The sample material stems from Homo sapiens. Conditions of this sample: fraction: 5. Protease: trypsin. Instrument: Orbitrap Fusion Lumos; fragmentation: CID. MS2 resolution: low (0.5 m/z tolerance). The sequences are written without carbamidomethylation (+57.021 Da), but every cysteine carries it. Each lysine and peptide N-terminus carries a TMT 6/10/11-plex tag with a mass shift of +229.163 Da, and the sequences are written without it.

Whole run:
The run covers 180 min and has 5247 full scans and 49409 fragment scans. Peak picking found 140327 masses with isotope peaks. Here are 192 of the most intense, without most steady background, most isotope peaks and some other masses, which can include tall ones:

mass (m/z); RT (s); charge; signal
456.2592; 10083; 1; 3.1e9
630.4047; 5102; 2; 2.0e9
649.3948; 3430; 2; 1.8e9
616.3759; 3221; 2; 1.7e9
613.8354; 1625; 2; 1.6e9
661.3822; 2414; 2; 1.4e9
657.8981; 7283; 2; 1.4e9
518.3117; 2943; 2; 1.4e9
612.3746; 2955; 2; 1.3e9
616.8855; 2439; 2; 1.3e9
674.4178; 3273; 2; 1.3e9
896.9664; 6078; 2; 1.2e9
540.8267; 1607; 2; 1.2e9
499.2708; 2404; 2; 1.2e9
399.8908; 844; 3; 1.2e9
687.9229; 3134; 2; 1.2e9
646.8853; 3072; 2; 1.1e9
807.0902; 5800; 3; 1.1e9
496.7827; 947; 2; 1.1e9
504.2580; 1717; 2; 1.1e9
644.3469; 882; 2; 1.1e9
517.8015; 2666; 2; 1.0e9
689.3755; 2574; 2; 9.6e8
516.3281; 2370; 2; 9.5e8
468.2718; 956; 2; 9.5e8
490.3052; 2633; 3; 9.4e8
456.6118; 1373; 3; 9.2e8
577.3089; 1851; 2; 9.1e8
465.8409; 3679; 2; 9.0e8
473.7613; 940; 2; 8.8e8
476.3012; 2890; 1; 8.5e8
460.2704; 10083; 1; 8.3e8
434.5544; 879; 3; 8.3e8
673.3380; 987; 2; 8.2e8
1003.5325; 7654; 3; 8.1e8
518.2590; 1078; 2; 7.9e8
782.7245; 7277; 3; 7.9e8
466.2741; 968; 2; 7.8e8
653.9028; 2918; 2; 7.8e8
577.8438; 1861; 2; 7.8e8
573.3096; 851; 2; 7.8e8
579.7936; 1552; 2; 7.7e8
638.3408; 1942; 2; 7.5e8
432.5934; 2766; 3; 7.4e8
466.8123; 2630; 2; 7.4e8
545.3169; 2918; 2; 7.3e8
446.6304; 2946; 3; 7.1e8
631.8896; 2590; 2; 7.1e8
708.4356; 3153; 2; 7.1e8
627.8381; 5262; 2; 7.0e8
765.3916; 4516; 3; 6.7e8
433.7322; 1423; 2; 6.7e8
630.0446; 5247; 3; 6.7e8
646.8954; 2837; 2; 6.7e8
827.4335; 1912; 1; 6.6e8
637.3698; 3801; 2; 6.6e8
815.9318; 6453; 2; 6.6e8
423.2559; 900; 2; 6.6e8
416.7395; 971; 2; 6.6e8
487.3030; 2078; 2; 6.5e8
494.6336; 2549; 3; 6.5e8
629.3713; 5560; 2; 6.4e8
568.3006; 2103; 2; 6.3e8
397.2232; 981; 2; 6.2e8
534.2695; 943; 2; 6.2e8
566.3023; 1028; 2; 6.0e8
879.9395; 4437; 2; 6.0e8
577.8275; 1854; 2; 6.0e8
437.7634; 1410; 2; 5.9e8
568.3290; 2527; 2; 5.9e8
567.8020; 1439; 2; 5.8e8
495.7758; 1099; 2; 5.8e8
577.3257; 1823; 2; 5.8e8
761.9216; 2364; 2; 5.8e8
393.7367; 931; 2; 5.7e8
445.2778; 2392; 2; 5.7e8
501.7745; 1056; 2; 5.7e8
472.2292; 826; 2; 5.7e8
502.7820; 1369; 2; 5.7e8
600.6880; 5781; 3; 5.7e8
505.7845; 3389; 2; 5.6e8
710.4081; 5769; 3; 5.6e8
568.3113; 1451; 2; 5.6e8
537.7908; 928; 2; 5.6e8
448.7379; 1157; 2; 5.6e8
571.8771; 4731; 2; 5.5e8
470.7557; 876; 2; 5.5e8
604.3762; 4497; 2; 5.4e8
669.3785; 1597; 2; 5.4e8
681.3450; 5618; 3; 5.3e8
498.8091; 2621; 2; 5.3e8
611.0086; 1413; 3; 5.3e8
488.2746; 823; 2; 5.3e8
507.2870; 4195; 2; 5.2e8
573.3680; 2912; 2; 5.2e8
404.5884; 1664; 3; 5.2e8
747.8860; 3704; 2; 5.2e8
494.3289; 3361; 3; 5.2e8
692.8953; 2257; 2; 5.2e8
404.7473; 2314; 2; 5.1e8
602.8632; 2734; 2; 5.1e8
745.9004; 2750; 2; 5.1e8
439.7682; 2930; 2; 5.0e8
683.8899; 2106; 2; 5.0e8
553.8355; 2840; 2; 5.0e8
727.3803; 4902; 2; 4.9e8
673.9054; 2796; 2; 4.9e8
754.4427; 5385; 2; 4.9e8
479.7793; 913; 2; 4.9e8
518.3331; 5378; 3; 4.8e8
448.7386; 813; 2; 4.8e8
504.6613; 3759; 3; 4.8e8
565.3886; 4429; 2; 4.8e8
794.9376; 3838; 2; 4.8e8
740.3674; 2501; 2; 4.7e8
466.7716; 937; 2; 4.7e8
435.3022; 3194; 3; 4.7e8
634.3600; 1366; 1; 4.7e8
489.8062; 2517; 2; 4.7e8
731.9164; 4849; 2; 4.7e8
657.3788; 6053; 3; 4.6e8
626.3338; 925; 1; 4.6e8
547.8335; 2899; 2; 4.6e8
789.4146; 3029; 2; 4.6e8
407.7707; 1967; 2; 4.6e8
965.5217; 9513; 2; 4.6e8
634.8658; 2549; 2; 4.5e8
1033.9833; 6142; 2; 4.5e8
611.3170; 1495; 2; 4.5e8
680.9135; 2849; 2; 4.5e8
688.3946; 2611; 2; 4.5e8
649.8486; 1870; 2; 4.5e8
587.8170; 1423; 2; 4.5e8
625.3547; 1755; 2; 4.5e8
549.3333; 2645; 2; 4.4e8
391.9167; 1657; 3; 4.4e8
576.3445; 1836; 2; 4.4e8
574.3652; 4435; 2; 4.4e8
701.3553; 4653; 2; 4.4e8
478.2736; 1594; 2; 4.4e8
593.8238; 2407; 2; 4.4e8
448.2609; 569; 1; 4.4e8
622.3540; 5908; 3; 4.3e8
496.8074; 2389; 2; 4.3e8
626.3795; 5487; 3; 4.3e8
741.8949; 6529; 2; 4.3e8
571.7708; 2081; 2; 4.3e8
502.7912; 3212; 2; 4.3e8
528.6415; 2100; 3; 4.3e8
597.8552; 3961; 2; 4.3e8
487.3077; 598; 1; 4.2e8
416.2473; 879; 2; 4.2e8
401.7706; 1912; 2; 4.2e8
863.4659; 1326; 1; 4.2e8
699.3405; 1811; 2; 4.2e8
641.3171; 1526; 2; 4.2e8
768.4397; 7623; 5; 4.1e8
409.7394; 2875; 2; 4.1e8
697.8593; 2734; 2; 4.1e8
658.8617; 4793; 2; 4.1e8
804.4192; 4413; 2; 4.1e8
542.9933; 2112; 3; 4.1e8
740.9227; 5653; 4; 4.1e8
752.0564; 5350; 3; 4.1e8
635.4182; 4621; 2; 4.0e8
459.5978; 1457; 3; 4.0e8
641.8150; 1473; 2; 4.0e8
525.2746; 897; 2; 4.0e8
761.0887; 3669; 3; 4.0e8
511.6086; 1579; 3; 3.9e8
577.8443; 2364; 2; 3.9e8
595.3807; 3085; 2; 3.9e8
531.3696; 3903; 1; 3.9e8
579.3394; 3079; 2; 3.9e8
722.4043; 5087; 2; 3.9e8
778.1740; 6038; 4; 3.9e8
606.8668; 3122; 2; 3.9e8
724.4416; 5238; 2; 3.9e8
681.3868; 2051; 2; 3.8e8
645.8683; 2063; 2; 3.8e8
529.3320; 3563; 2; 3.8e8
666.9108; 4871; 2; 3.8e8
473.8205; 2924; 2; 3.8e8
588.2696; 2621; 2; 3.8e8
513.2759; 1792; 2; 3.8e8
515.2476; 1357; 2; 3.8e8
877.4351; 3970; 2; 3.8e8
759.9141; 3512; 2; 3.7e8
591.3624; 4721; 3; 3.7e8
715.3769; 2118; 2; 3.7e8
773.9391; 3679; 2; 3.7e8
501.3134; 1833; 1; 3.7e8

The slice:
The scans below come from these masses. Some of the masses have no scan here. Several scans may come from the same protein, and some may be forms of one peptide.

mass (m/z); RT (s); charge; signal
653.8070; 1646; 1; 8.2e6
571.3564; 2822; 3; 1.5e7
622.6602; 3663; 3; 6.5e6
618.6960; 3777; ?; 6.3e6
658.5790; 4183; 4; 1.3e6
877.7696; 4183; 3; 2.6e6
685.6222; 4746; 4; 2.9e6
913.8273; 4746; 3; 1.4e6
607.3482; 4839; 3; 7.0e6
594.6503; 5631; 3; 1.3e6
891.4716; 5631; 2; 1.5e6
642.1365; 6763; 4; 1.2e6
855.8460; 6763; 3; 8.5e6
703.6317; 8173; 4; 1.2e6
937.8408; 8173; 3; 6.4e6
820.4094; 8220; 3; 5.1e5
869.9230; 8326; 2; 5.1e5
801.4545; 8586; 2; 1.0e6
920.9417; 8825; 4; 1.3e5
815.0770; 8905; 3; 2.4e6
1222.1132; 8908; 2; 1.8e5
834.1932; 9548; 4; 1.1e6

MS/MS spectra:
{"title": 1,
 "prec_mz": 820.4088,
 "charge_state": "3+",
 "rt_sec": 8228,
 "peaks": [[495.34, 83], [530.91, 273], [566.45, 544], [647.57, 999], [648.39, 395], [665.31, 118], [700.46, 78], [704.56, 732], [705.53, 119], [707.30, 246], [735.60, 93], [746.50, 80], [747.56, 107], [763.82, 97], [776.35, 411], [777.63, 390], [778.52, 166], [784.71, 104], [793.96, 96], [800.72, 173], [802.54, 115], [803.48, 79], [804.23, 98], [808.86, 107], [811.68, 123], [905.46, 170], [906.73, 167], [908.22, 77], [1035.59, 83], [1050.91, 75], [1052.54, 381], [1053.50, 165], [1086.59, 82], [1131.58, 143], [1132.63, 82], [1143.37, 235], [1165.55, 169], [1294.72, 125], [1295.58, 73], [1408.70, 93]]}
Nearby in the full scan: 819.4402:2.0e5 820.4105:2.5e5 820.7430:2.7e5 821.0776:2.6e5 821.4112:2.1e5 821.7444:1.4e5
ID: M[Oxidation]GGLAAGADAAYIFEEPFDIR [secure, 99%]
Peak identities: b(9)++ = 495.34; b(10)++ = 530.91; b(11)++ = 566.45; y(5) or b(12)++ = 647.57; y(10)++ = 665.31; y(11)++ = 700.46; b(13)++ = 704.56; b(6) = 746.50; y(6) = 776.35; b(14)++ = 777.63; y(7) = 905.46; y(8)-NH3 = 1035.59; y(8) = 1052.54; y(8) M+1 = 1053.50; b(19)++ = 1086.59; b(11) = 1131.58; b(11) M+1 = 1132.63; b(20)++ = 1143.37; y(9) = 1165.55; b(12) = 1294.72; b(12) M+1 = 1295.58

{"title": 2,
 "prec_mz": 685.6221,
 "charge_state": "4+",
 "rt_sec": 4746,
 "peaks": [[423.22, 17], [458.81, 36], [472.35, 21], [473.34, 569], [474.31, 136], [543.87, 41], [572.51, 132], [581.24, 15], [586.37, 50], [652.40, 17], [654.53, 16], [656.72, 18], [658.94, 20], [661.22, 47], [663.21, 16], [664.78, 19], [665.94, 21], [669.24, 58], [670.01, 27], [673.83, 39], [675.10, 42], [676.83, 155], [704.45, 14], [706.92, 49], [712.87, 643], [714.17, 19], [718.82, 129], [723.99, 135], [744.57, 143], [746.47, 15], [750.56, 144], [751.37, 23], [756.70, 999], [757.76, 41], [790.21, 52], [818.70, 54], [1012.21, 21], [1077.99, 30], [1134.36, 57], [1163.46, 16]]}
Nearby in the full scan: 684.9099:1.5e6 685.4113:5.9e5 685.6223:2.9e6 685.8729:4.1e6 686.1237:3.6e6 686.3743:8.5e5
ID: TTTAAAVASTGPSSRS[Phospho]PSTLLPK [uncertain, 45%]; alternatively TTTAAAVASTGPSSRSPS[Phospho]TLLPK [outside chance, 15%]; alternatively TTTAAAVASTGPSS[Phospho]RSPSTLLPK [outside chance, 5%]; alternatively TTTAAAVAS[Phospho]TGPSSRSPSTLLPK [outside chance, 5%]
Positional isomers that this scan does not fully resolve.
Peak identities (top candidate): y(2) = 473.34; y(2) M+1 = 474.31; b(11)-H2O++ = 572.51; y(19)+++ = 712.87; y(12)++ = 790.21; y(13)++ = 818.70

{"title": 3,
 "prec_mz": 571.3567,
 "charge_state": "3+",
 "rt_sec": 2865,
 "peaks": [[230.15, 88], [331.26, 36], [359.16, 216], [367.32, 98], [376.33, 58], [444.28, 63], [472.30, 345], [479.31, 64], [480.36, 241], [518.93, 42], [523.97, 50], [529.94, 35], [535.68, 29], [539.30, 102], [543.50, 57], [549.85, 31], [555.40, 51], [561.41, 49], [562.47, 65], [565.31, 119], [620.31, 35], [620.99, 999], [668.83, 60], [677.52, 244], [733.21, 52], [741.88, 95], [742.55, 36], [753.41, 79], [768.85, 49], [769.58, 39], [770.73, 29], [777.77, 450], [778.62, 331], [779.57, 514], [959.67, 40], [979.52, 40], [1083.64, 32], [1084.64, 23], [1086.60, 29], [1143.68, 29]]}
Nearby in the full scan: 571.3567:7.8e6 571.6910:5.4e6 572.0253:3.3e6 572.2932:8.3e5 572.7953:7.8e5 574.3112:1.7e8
ID: ELPPSPEKK [secure, 99%]
Peak identities: a(1) = 331.26; b(1) = 359.16; y(2)++ = 367.32; y(1) = 376.33; a(2) = 444.28; b(2) = 472.30; y(4)++ = 480.36; y(5)++ = 523.97; p-H2O+++ = 565.31; y(7)++ = 620.99; y(8)++ = 677.52; b(5) = 753.41; y(4) = 959.67; b(7) = 979.52; y(6) = 1143.68

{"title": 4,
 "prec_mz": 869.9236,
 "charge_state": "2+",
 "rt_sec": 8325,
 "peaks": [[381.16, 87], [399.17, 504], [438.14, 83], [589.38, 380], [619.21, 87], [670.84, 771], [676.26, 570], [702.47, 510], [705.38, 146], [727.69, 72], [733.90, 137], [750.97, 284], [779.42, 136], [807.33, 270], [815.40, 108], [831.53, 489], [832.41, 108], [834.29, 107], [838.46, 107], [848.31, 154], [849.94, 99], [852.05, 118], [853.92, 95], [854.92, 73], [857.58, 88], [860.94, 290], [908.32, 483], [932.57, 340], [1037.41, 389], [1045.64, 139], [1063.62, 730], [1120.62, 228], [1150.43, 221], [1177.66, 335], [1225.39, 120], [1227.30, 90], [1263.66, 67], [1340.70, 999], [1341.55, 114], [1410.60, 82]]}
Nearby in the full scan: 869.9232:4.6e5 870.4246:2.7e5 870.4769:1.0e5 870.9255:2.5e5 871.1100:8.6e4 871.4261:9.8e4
ID: VFIIETMGGYCGY [secure, 99%]
Peak identities: y(3)-H2O = 381.16; y(3) = 399.17; b(3) = 589.38; y(5) = 619.21; y(6) = 676.26; b(4) = 702.47; y(7) = 807.33; b(5) = 831.53; b(5) M+1 = 832.41; p-H2O++ = 860.94; y(8) = 908.32; b(6) = 932.57; y(9) = 1037.41; b(7)-H2O = 1045.64; b(7) = 1063.62; b(8) = 1120.62; y(10) = 1150.43; b(9) = 1177.66; y(11) = 1263.66; b(10) = 1340.70; b(10) M+1 = 1341.55; y(12) = 1410.60

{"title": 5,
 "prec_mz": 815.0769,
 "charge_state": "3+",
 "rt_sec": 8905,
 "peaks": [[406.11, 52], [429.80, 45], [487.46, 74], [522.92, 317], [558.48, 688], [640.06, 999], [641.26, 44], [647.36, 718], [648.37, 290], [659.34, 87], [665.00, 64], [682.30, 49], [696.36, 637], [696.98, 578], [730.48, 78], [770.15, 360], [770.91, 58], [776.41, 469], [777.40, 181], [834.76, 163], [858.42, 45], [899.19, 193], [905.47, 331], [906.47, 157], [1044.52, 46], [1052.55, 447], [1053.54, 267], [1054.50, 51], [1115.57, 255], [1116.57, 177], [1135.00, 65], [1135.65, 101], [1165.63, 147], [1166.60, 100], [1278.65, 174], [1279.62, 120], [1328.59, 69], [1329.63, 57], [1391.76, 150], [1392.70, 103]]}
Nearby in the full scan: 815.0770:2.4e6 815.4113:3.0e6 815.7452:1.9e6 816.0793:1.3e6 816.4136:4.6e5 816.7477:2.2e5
Compared with scan 1, the neutral mass is about 16.00 Da lighter. Shared peaks include scan 1's y(6), y(7), y(8), y(9) and y(10)++. Moved by the same mass, divided by the ion's charge: scan 1's b(6) to 730.48, b(9)++ to 487.46, b(10)++ to 522.92, b(11) to 1115.57, b(11)++ to 558.48.
ID: MGGLAAGADAAYIFEEPFDIR [secure, 99%]
Peak identities: b(8)++ = 429.80; b(9)++ = 487.46; b(10)++ = 522.92; b(11)++ = 558.48; b(12)++ = 640.06; y(5) = 647.36; y(5) M+1 = 648.37; b(5) = 659.34; y(10)++ = 665.00; b(13)++ = 696.36; b(6) = 730.48; b(14)++ = 770.15; y(6) = 776.41; y(6) M+1 = 777.40; b(15)++ = 834.76; b(8) = 858.42; b(16)++ = 899.19; y(7) = 905.47; y(7) M+1 = 906.47; b(10) = 1044.52; y(8) = 1052.55; y(8) M+1 = 1053.54; b(11) = 1115.57; b(11) M+1 = 1116.57; b(20)++ = 1135.00; y(9) = 1165.63; y(9) M+1 = 1166.60; b(12) = 1278.65; b(12) M+1 = 1279.62; y(10) = 1328.59; y(10) M+1 = 1329.63; b(13) = 1391.76; b(13) M+1 = 1392.70

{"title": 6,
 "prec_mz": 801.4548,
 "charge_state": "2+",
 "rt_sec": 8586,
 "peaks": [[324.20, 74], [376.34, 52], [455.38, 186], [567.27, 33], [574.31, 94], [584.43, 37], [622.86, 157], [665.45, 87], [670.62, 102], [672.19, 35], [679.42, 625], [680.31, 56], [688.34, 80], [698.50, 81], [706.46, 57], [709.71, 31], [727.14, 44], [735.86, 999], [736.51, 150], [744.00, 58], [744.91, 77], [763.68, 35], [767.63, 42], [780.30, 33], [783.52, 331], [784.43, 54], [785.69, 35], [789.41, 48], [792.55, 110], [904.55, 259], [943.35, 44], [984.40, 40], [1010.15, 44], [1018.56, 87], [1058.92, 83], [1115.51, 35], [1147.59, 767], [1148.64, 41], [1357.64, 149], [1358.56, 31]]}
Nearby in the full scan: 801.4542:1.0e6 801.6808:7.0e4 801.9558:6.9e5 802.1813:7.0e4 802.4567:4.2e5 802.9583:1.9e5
ID: LMTDTINEPILL [probable, 90%]
Peak identities: y(4) = 455.38; y(5) = 584.43; y(6) = 698.50; p-H2O++ = 792.55; b(6) = 904.55; b(7) = 1018.56; b(8) = 1147.59; b(8) M+1 = 1148.64; b(10) = 1357.64; b(10) M+1 = 1358.56

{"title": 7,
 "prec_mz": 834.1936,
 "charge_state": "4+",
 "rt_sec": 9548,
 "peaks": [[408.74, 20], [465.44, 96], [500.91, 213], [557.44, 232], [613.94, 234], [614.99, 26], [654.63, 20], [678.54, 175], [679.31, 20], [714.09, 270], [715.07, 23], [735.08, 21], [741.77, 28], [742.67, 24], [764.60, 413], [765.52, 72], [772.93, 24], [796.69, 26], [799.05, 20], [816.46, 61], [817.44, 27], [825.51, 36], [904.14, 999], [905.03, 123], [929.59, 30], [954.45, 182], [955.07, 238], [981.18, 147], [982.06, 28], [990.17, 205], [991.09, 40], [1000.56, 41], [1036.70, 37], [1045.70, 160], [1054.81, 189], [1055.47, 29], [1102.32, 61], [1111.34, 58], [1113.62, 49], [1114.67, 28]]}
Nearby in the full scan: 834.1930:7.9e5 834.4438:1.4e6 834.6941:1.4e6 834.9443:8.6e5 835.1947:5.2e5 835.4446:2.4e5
ID: MGVEAVIALLEATPDTPACVVSLNGNHAVR [probable, 90%]
Peak identities: b(7)++ or y(4)-NH3 = 465.44; b(8)++ = 500.91; b(9)++ = 557.44; b(10)++ = 613.94; b(11)++ = 678.54; b(12)++ = 714.09; b(13)++ = 764.60; b(6) = 816.46; b(6) M+1 = 817.44; y(17)++ = 904.14; b(7) = 929.59; y(18)++ = 954.45; y(19)-H2O++ = 981.18; y(19)++ = 990.17; b(8) = 1000.56; y(20)-H2O++ = 1045.70; y(20)++ = 1054.81; y(21)++ = 1111.34; b(9) = 1113.62; b(9) M+1 = 1114.67

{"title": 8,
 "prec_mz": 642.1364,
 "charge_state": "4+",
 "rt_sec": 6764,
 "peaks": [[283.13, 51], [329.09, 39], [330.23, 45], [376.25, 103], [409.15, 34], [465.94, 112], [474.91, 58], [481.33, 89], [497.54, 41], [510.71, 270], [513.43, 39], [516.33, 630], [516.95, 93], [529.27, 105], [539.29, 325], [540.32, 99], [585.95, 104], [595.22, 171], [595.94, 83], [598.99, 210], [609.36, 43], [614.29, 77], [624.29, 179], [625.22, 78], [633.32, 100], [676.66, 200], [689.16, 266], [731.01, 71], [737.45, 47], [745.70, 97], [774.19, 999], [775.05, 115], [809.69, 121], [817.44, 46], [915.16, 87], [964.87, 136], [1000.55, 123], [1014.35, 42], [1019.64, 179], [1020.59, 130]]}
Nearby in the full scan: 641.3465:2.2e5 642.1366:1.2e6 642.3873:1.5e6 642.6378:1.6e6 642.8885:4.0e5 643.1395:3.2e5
ID: EFIESLQLKPGQVVYK [secure, 99%]
Peak identities: y(1) = 376.25; y(9)+++ = 497.54; y(2) = 539.29; y(2) M+1 = 540.32; b(8)++ = 595.22; y(8)++ = 689.16; y(4) = 737.45; y(9)++ = 745.70; b(9)++ = 774.19; y(10)++ = 809.69; b(5)-H2O = 817.44; b(12)++ = 915.16; b(13)++ = 964.87; b(14)++ = 1014.35; y(7) = 1019.64; y(7) M+1 = 1020.59

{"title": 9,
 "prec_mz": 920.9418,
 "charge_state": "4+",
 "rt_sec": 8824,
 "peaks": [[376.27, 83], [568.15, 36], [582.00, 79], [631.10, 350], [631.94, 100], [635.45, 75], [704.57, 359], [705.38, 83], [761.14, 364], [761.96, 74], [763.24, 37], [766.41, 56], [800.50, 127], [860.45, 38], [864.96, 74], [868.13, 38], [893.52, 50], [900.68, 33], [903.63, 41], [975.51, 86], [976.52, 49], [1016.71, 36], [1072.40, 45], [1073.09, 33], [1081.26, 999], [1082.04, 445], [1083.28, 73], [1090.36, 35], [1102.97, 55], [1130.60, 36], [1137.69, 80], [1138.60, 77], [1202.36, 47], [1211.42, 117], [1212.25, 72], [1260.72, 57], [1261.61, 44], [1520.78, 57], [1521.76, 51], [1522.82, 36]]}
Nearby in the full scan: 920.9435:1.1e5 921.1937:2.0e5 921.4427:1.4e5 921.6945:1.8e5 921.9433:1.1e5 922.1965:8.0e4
ID: SALACGADWVFLPESPPEEGWEEQMCVK [probable, 90%]
Peak identities: y(1) = 376.27; b(10)++ = 631.10; y(3) = 635.45; b(11)++ = 704.57; b(12)++ = 761.14; y(4) = 766.41; b(13)-H2O++ = 800.50; b(7) = 860.45; b(14)-H2O++ = 864.96; b(8) = 975.51; b(8) M+1 = 976.52; y(16)++ = 1081.26; y(17)++ = 1137.69; y(18)++ = 1211.42; b(12) = 1520.78; b(12) M+1 = 1521.76

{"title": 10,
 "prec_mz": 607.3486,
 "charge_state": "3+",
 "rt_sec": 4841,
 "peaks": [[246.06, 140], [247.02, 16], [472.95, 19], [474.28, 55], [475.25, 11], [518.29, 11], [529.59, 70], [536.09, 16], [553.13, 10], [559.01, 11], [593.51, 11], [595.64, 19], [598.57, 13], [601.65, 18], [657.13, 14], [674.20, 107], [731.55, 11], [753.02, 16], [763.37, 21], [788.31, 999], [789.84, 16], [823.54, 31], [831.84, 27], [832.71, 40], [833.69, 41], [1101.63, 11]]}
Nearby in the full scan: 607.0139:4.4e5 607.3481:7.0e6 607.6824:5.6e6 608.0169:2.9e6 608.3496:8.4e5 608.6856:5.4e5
ID: EDLKLPASFDAR [secure, 99%]
Peak identities: y(2) = 246.06; b(2) = 474.28; b(2) M+1 = 475.25; b(5)++ = 529.59; y(10)++ = 674.20; y(7) = 763.37; b(10)++ = 788.31; b(11)++ = 823.54

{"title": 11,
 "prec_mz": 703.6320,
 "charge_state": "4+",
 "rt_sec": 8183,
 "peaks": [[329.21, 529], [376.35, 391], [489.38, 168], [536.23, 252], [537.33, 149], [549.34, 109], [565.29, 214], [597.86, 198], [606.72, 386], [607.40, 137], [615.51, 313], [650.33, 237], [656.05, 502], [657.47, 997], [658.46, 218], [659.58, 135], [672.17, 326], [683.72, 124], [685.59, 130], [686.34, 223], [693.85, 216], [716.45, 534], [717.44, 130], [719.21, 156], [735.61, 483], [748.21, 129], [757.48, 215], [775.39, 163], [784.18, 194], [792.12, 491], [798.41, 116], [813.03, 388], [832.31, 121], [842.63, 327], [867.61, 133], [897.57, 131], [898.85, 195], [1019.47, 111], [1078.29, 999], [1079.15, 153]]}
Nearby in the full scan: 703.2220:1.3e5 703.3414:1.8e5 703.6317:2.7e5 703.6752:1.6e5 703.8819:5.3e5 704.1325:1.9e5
ID: NVCLPPEMEVALTEDQVPALK [probable, 90%]
Peak identities: y(4)++ = 329.21; y(1) = 376.35; y(2) = 489.38; y(9)++ = 615.51; b(9)++ = 650.33; y(4) = 657.47; y(4) M+1 = 658.46; y(10)++ = 672.17; b(4) = 716.45; b(4) M+1 = 717.44; b(11)++ = 735.61; b(12)++ = 792.12; b(13)++ = 842.63; y(6)-NH3 = 867.61; b(16)-H2O++ = 1019.47; b(17)++ = 1078.29

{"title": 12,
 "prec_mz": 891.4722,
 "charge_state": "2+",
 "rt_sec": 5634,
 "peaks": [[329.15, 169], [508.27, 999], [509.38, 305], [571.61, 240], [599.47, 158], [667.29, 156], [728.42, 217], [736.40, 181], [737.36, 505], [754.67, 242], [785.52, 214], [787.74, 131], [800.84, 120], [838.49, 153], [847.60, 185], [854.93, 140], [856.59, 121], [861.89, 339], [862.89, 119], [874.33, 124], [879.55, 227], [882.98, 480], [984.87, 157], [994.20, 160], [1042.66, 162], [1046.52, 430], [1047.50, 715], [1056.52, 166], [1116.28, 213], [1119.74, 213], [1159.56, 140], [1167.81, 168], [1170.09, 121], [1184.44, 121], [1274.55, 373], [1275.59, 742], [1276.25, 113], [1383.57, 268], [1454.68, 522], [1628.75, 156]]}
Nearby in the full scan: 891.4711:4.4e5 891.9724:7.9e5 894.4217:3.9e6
ID: VAAQQGFDLDLGYR [probable, 90%]
Peak identities: b(1) = 329.15; y(4) = 508.27; y(4) M+1 = 509.38; b(4) = 599.47; y(6) = 736.40; b(8) = 1046.52; b(9) = 1159.56; b(10) = 1274.55

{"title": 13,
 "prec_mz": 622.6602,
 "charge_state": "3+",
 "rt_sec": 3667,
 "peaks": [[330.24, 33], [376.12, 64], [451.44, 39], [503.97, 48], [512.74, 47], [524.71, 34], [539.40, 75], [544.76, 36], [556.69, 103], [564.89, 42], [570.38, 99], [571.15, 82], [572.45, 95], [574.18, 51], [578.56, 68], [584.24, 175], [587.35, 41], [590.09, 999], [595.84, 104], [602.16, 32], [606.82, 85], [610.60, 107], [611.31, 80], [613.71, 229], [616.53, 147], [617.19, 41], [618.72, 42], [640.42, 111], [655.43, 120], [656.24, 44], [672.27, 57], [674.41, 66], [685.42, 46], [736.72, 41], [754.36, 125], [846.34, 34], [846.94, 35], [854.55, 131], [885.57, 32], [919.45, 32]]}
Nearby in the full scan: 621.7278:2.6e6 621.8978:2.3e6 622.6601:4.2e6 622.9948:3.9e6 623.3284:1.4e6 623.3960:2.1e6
ID: GRS[Phospho]FAGNLNTYK [probable, 95%]
Peak identities: b(4)-H3PO4++ = 330.24; b(7)-H3PO4++ = 451.44; y(2) = 539.40; b(8)++ = 556.69; b(9)-H3PO4++ = 564.89; p-H3PO4+++ = 590.09; b(9)++ = 613.71; y(3) = 640.42; b(10)-H2O++ = 655.43; y(4) = 754.36; b(6) = 885.57

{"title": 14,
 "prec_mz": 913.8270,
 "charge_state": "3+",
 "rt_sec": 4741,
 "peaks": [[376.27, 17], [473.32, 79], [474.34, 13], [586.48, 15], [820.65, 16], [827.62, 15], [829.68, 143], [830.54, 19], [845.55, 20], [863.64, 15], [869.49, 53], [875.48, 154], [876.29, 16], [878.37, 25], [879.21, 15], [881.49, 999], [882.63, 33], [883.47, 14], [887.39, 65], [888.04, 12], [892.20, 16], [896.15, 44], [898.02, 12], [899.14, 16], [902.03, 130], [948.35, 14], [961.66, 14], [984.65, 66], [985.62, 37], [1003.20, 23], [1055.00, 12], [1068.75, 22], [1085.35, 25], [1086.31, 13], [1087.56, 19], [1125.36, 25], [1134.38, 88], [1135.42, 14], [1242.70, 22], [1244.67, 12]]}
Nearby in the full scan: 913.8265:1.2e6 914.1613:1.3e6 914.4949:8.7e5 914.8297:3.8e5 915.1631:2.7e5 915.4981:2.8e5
ID: TTTAAAVASTGPSSRS[Phospho]PSTLLPK [uncertain, 60%]; alternatively TTTAAAVASTGPSS[Phospho]RSPSTLLPK [outside chance, 10%]; alternatively TTTAAAVASTGPS[Phospho]SRSPSTLLPK [outside chance, 5%]; alternatively TTTAAAVAS[Phospho]TGPSSRSPSTLLPK [outside chance, 5%]
Positional isomers that this scan does not fully resolve.
Peak identities (top candidate): y(2) = 473.32; y(2) M+1 = 474.34; b(16)-H3PO4++ = 829.68; p-H3PO4+++ = 881.49; y(7) = 984.65; b(21)-H3PO4++ = 1085.35; b(21)++ = 1134.38

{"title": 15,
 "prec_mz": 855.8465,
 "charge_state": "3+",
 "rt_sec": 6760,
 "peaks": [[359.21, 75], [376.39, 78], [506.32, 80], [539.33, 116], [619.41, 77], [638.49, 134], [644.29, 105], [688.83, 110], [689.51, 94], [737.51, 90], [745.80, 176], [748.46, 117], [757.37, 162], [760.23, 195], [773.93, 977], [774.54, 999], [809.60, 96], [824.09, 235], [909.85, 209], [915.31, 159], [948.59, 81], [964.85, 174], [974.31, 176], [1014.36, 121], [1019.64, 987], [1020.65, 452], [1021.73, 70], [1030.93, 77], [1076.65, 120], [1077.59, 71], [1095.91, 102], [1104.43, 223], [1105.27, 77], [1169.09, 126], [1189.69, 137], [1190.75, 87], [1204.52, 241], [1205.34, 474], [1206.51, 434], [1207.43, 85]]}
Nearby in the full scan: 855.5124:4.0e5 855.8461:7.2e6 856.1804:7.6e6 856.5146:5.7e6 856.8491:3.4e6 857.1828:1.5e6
The same neutral mass as scan 8, in a different charge state and at about the same time. Shared peaks include that scan's b(14)++, y(1), y(2), y(4), y(7), y(8)++, y(9)++ and y(10)++.
ID: EFIESLQLKPGQVVYK [secure, 99%]
Peak identities: b(1) = 359.21; y(1) = 376.39; b(2) = 506.32; y(2) = 539.33; b(3) = 619.41; y(3) = 638.49; y(8)++ = 688.83; y(4) = 737.51; y(9)++ = 745.80; b(4) = 748.46; b(9)++ = 773.93; y(10)++ = 809.60; y(12)++ = 909.85; b(12)++ = 915.31; b(6) = 948.59; b(13)++ = 964.85; y(13)++ = 974.31; b(14)++ = 1014.36; y(7) = 1019.64; y(7) M+1 = 1020.65; y(14)++ = 1030.93; b(7) = 1076.65; b(7) M+1 = 1077.59; b(15)++ = 1095.91; y(15)++ = 1104.43; b(8) = 1189.69; b(8) M+1 = 1190.75

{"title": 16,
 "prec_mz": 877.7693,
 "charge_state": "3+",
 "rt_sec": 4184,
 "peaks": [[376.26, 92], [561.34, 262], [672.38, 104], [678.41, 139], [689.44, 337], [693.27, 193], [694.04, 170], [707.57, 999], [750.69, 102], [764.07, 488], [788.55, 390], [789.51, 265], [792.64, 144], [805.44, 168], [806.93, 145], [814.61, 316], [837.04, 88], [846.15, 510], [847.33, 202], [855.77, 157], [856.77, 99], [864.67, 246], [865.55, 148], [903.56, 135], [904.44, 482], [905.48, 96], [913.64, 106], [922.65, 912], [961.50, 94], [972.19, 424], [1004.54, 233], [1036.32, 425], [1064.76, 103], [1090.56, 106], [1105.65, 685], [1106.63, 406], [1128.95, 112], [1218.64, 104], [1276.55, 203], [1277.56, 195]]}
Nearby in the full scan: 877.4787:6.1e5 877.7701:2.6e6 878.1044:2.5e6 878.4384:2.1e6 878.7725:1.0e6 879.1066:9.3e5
ID: MGEIEDGEADHITTDVQGQK [secure, 99%]
Peak identities: y(1) = 376.26; y(3) = 561.34; y(4)-NH3 = 672.38; y(10)++ = 678.41; y(4) = 689.44; b(11)++ = 707.57; b(12)++ = 764.07; y(5) = 788.55; b(13)-H2O++ = 805.44; b(13)++ = 814.61; y(14)++ = 864.67; y(6) = 903.56; b(6) = 904.44; b(6) M+1 = 905.48; b(15)-H2O++ or y(15)-NH3++ = 913.64; b(15)++ = 922.65; b(7) = 961.50; b(16)++ = 972.19; y(7) = 1004.54; b(17)++ = 1036.32; b(18)++ = 1064.76; b(8) = 1090.56; y(8) = 1105.65; y(8) M+1 = 1106.63; b(19)++ = 1128.95; y(9) = 1218.64; b(10) = 1276.55; b(10) M+1 = 1277.56

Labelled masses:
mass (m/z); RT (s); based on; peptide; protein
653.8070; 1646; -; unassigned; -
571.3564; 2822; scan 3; ELPPSPEKK; MAP4
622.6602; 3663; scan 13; GRS[Phospho]FAGNLNTYK; PFKP
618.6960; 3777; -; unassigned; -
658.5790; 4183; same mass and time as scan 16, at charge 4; MGEIEDGEADHITTDVQGQK; INPP4B
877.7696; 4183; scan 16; MGEIEDGEADHITTDVQGQK; INPP4B
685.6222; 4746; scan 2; TTTAAAVASTGPSSRS[Phospho]PSTLLPK (only a guess); MAP4, if the peptide is right
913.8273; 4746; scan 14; TTTAAAVASTGPSSRS[Phospho]PSTLLPK (site uncertain); MAP4
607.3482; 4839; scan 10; EDLKLPASFDAR; CTSB
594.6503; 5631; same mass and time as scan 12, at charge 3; VAAQQGFDLDLGYR; ZMIZ1
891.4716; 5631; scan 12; VAAQQGFDLDLGYR; ZMIZ1
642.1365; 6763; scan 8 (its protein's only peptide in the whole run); EFIESLQLKPGQVVYK; ZDHHC3 (rests on one peptide)
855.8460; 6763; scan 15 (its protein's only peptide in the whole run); EFIESLQLKPGQVVYK; ZDHHC3 (rests on one peptide)
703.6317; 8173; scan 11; NVCLPPEMEVALTEDQVPALK; MAP4
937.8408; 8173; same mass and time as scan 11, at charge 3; NVCLPPEMEVALTEDQVPALK; MAP4
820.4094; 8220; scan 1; M[Oxidation]GGLAAGADAAYIFEEPFDIR; PFKP
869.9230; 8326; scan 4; VFIIETMGGYCGY; PFKP (or a close relative)
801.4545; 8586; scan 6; LMTDTINEPILL; NARS1
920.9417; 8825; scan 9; SALACGADWVFLPESPPEEGWEEQMCVK; PFKP
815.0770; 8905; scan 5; MGGLAAGADAAYIFEEPFDIR; PFKP
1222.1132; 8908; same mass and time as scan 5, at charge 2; MGGLAAGADAAYIFEEPFDIR; PFKP
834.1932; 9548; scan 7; MGVEAVIALLEATPDTPACVVSLNGNHAVR; PFKP

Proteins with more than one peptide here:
- Scans 1, 4, 5, 7, 9 and 13: 5 peptides of ATP-dependent 6-phosphofructokinase, platelet type (PFKP, Q01813). These scans cover residues 228-255, 325-354, 384-395, 577-589 and 593-613 of its 784 residues. 1 of the peptides could also come from a close relative.
- Scans 3, 11 and 14: 3 peptides of Microtubule-associated protein 4 (MAP4, P27816). These scans cover residues 533-553, 692-700 and 810-832 of its 1152 residues. Scan 2 may belong here too.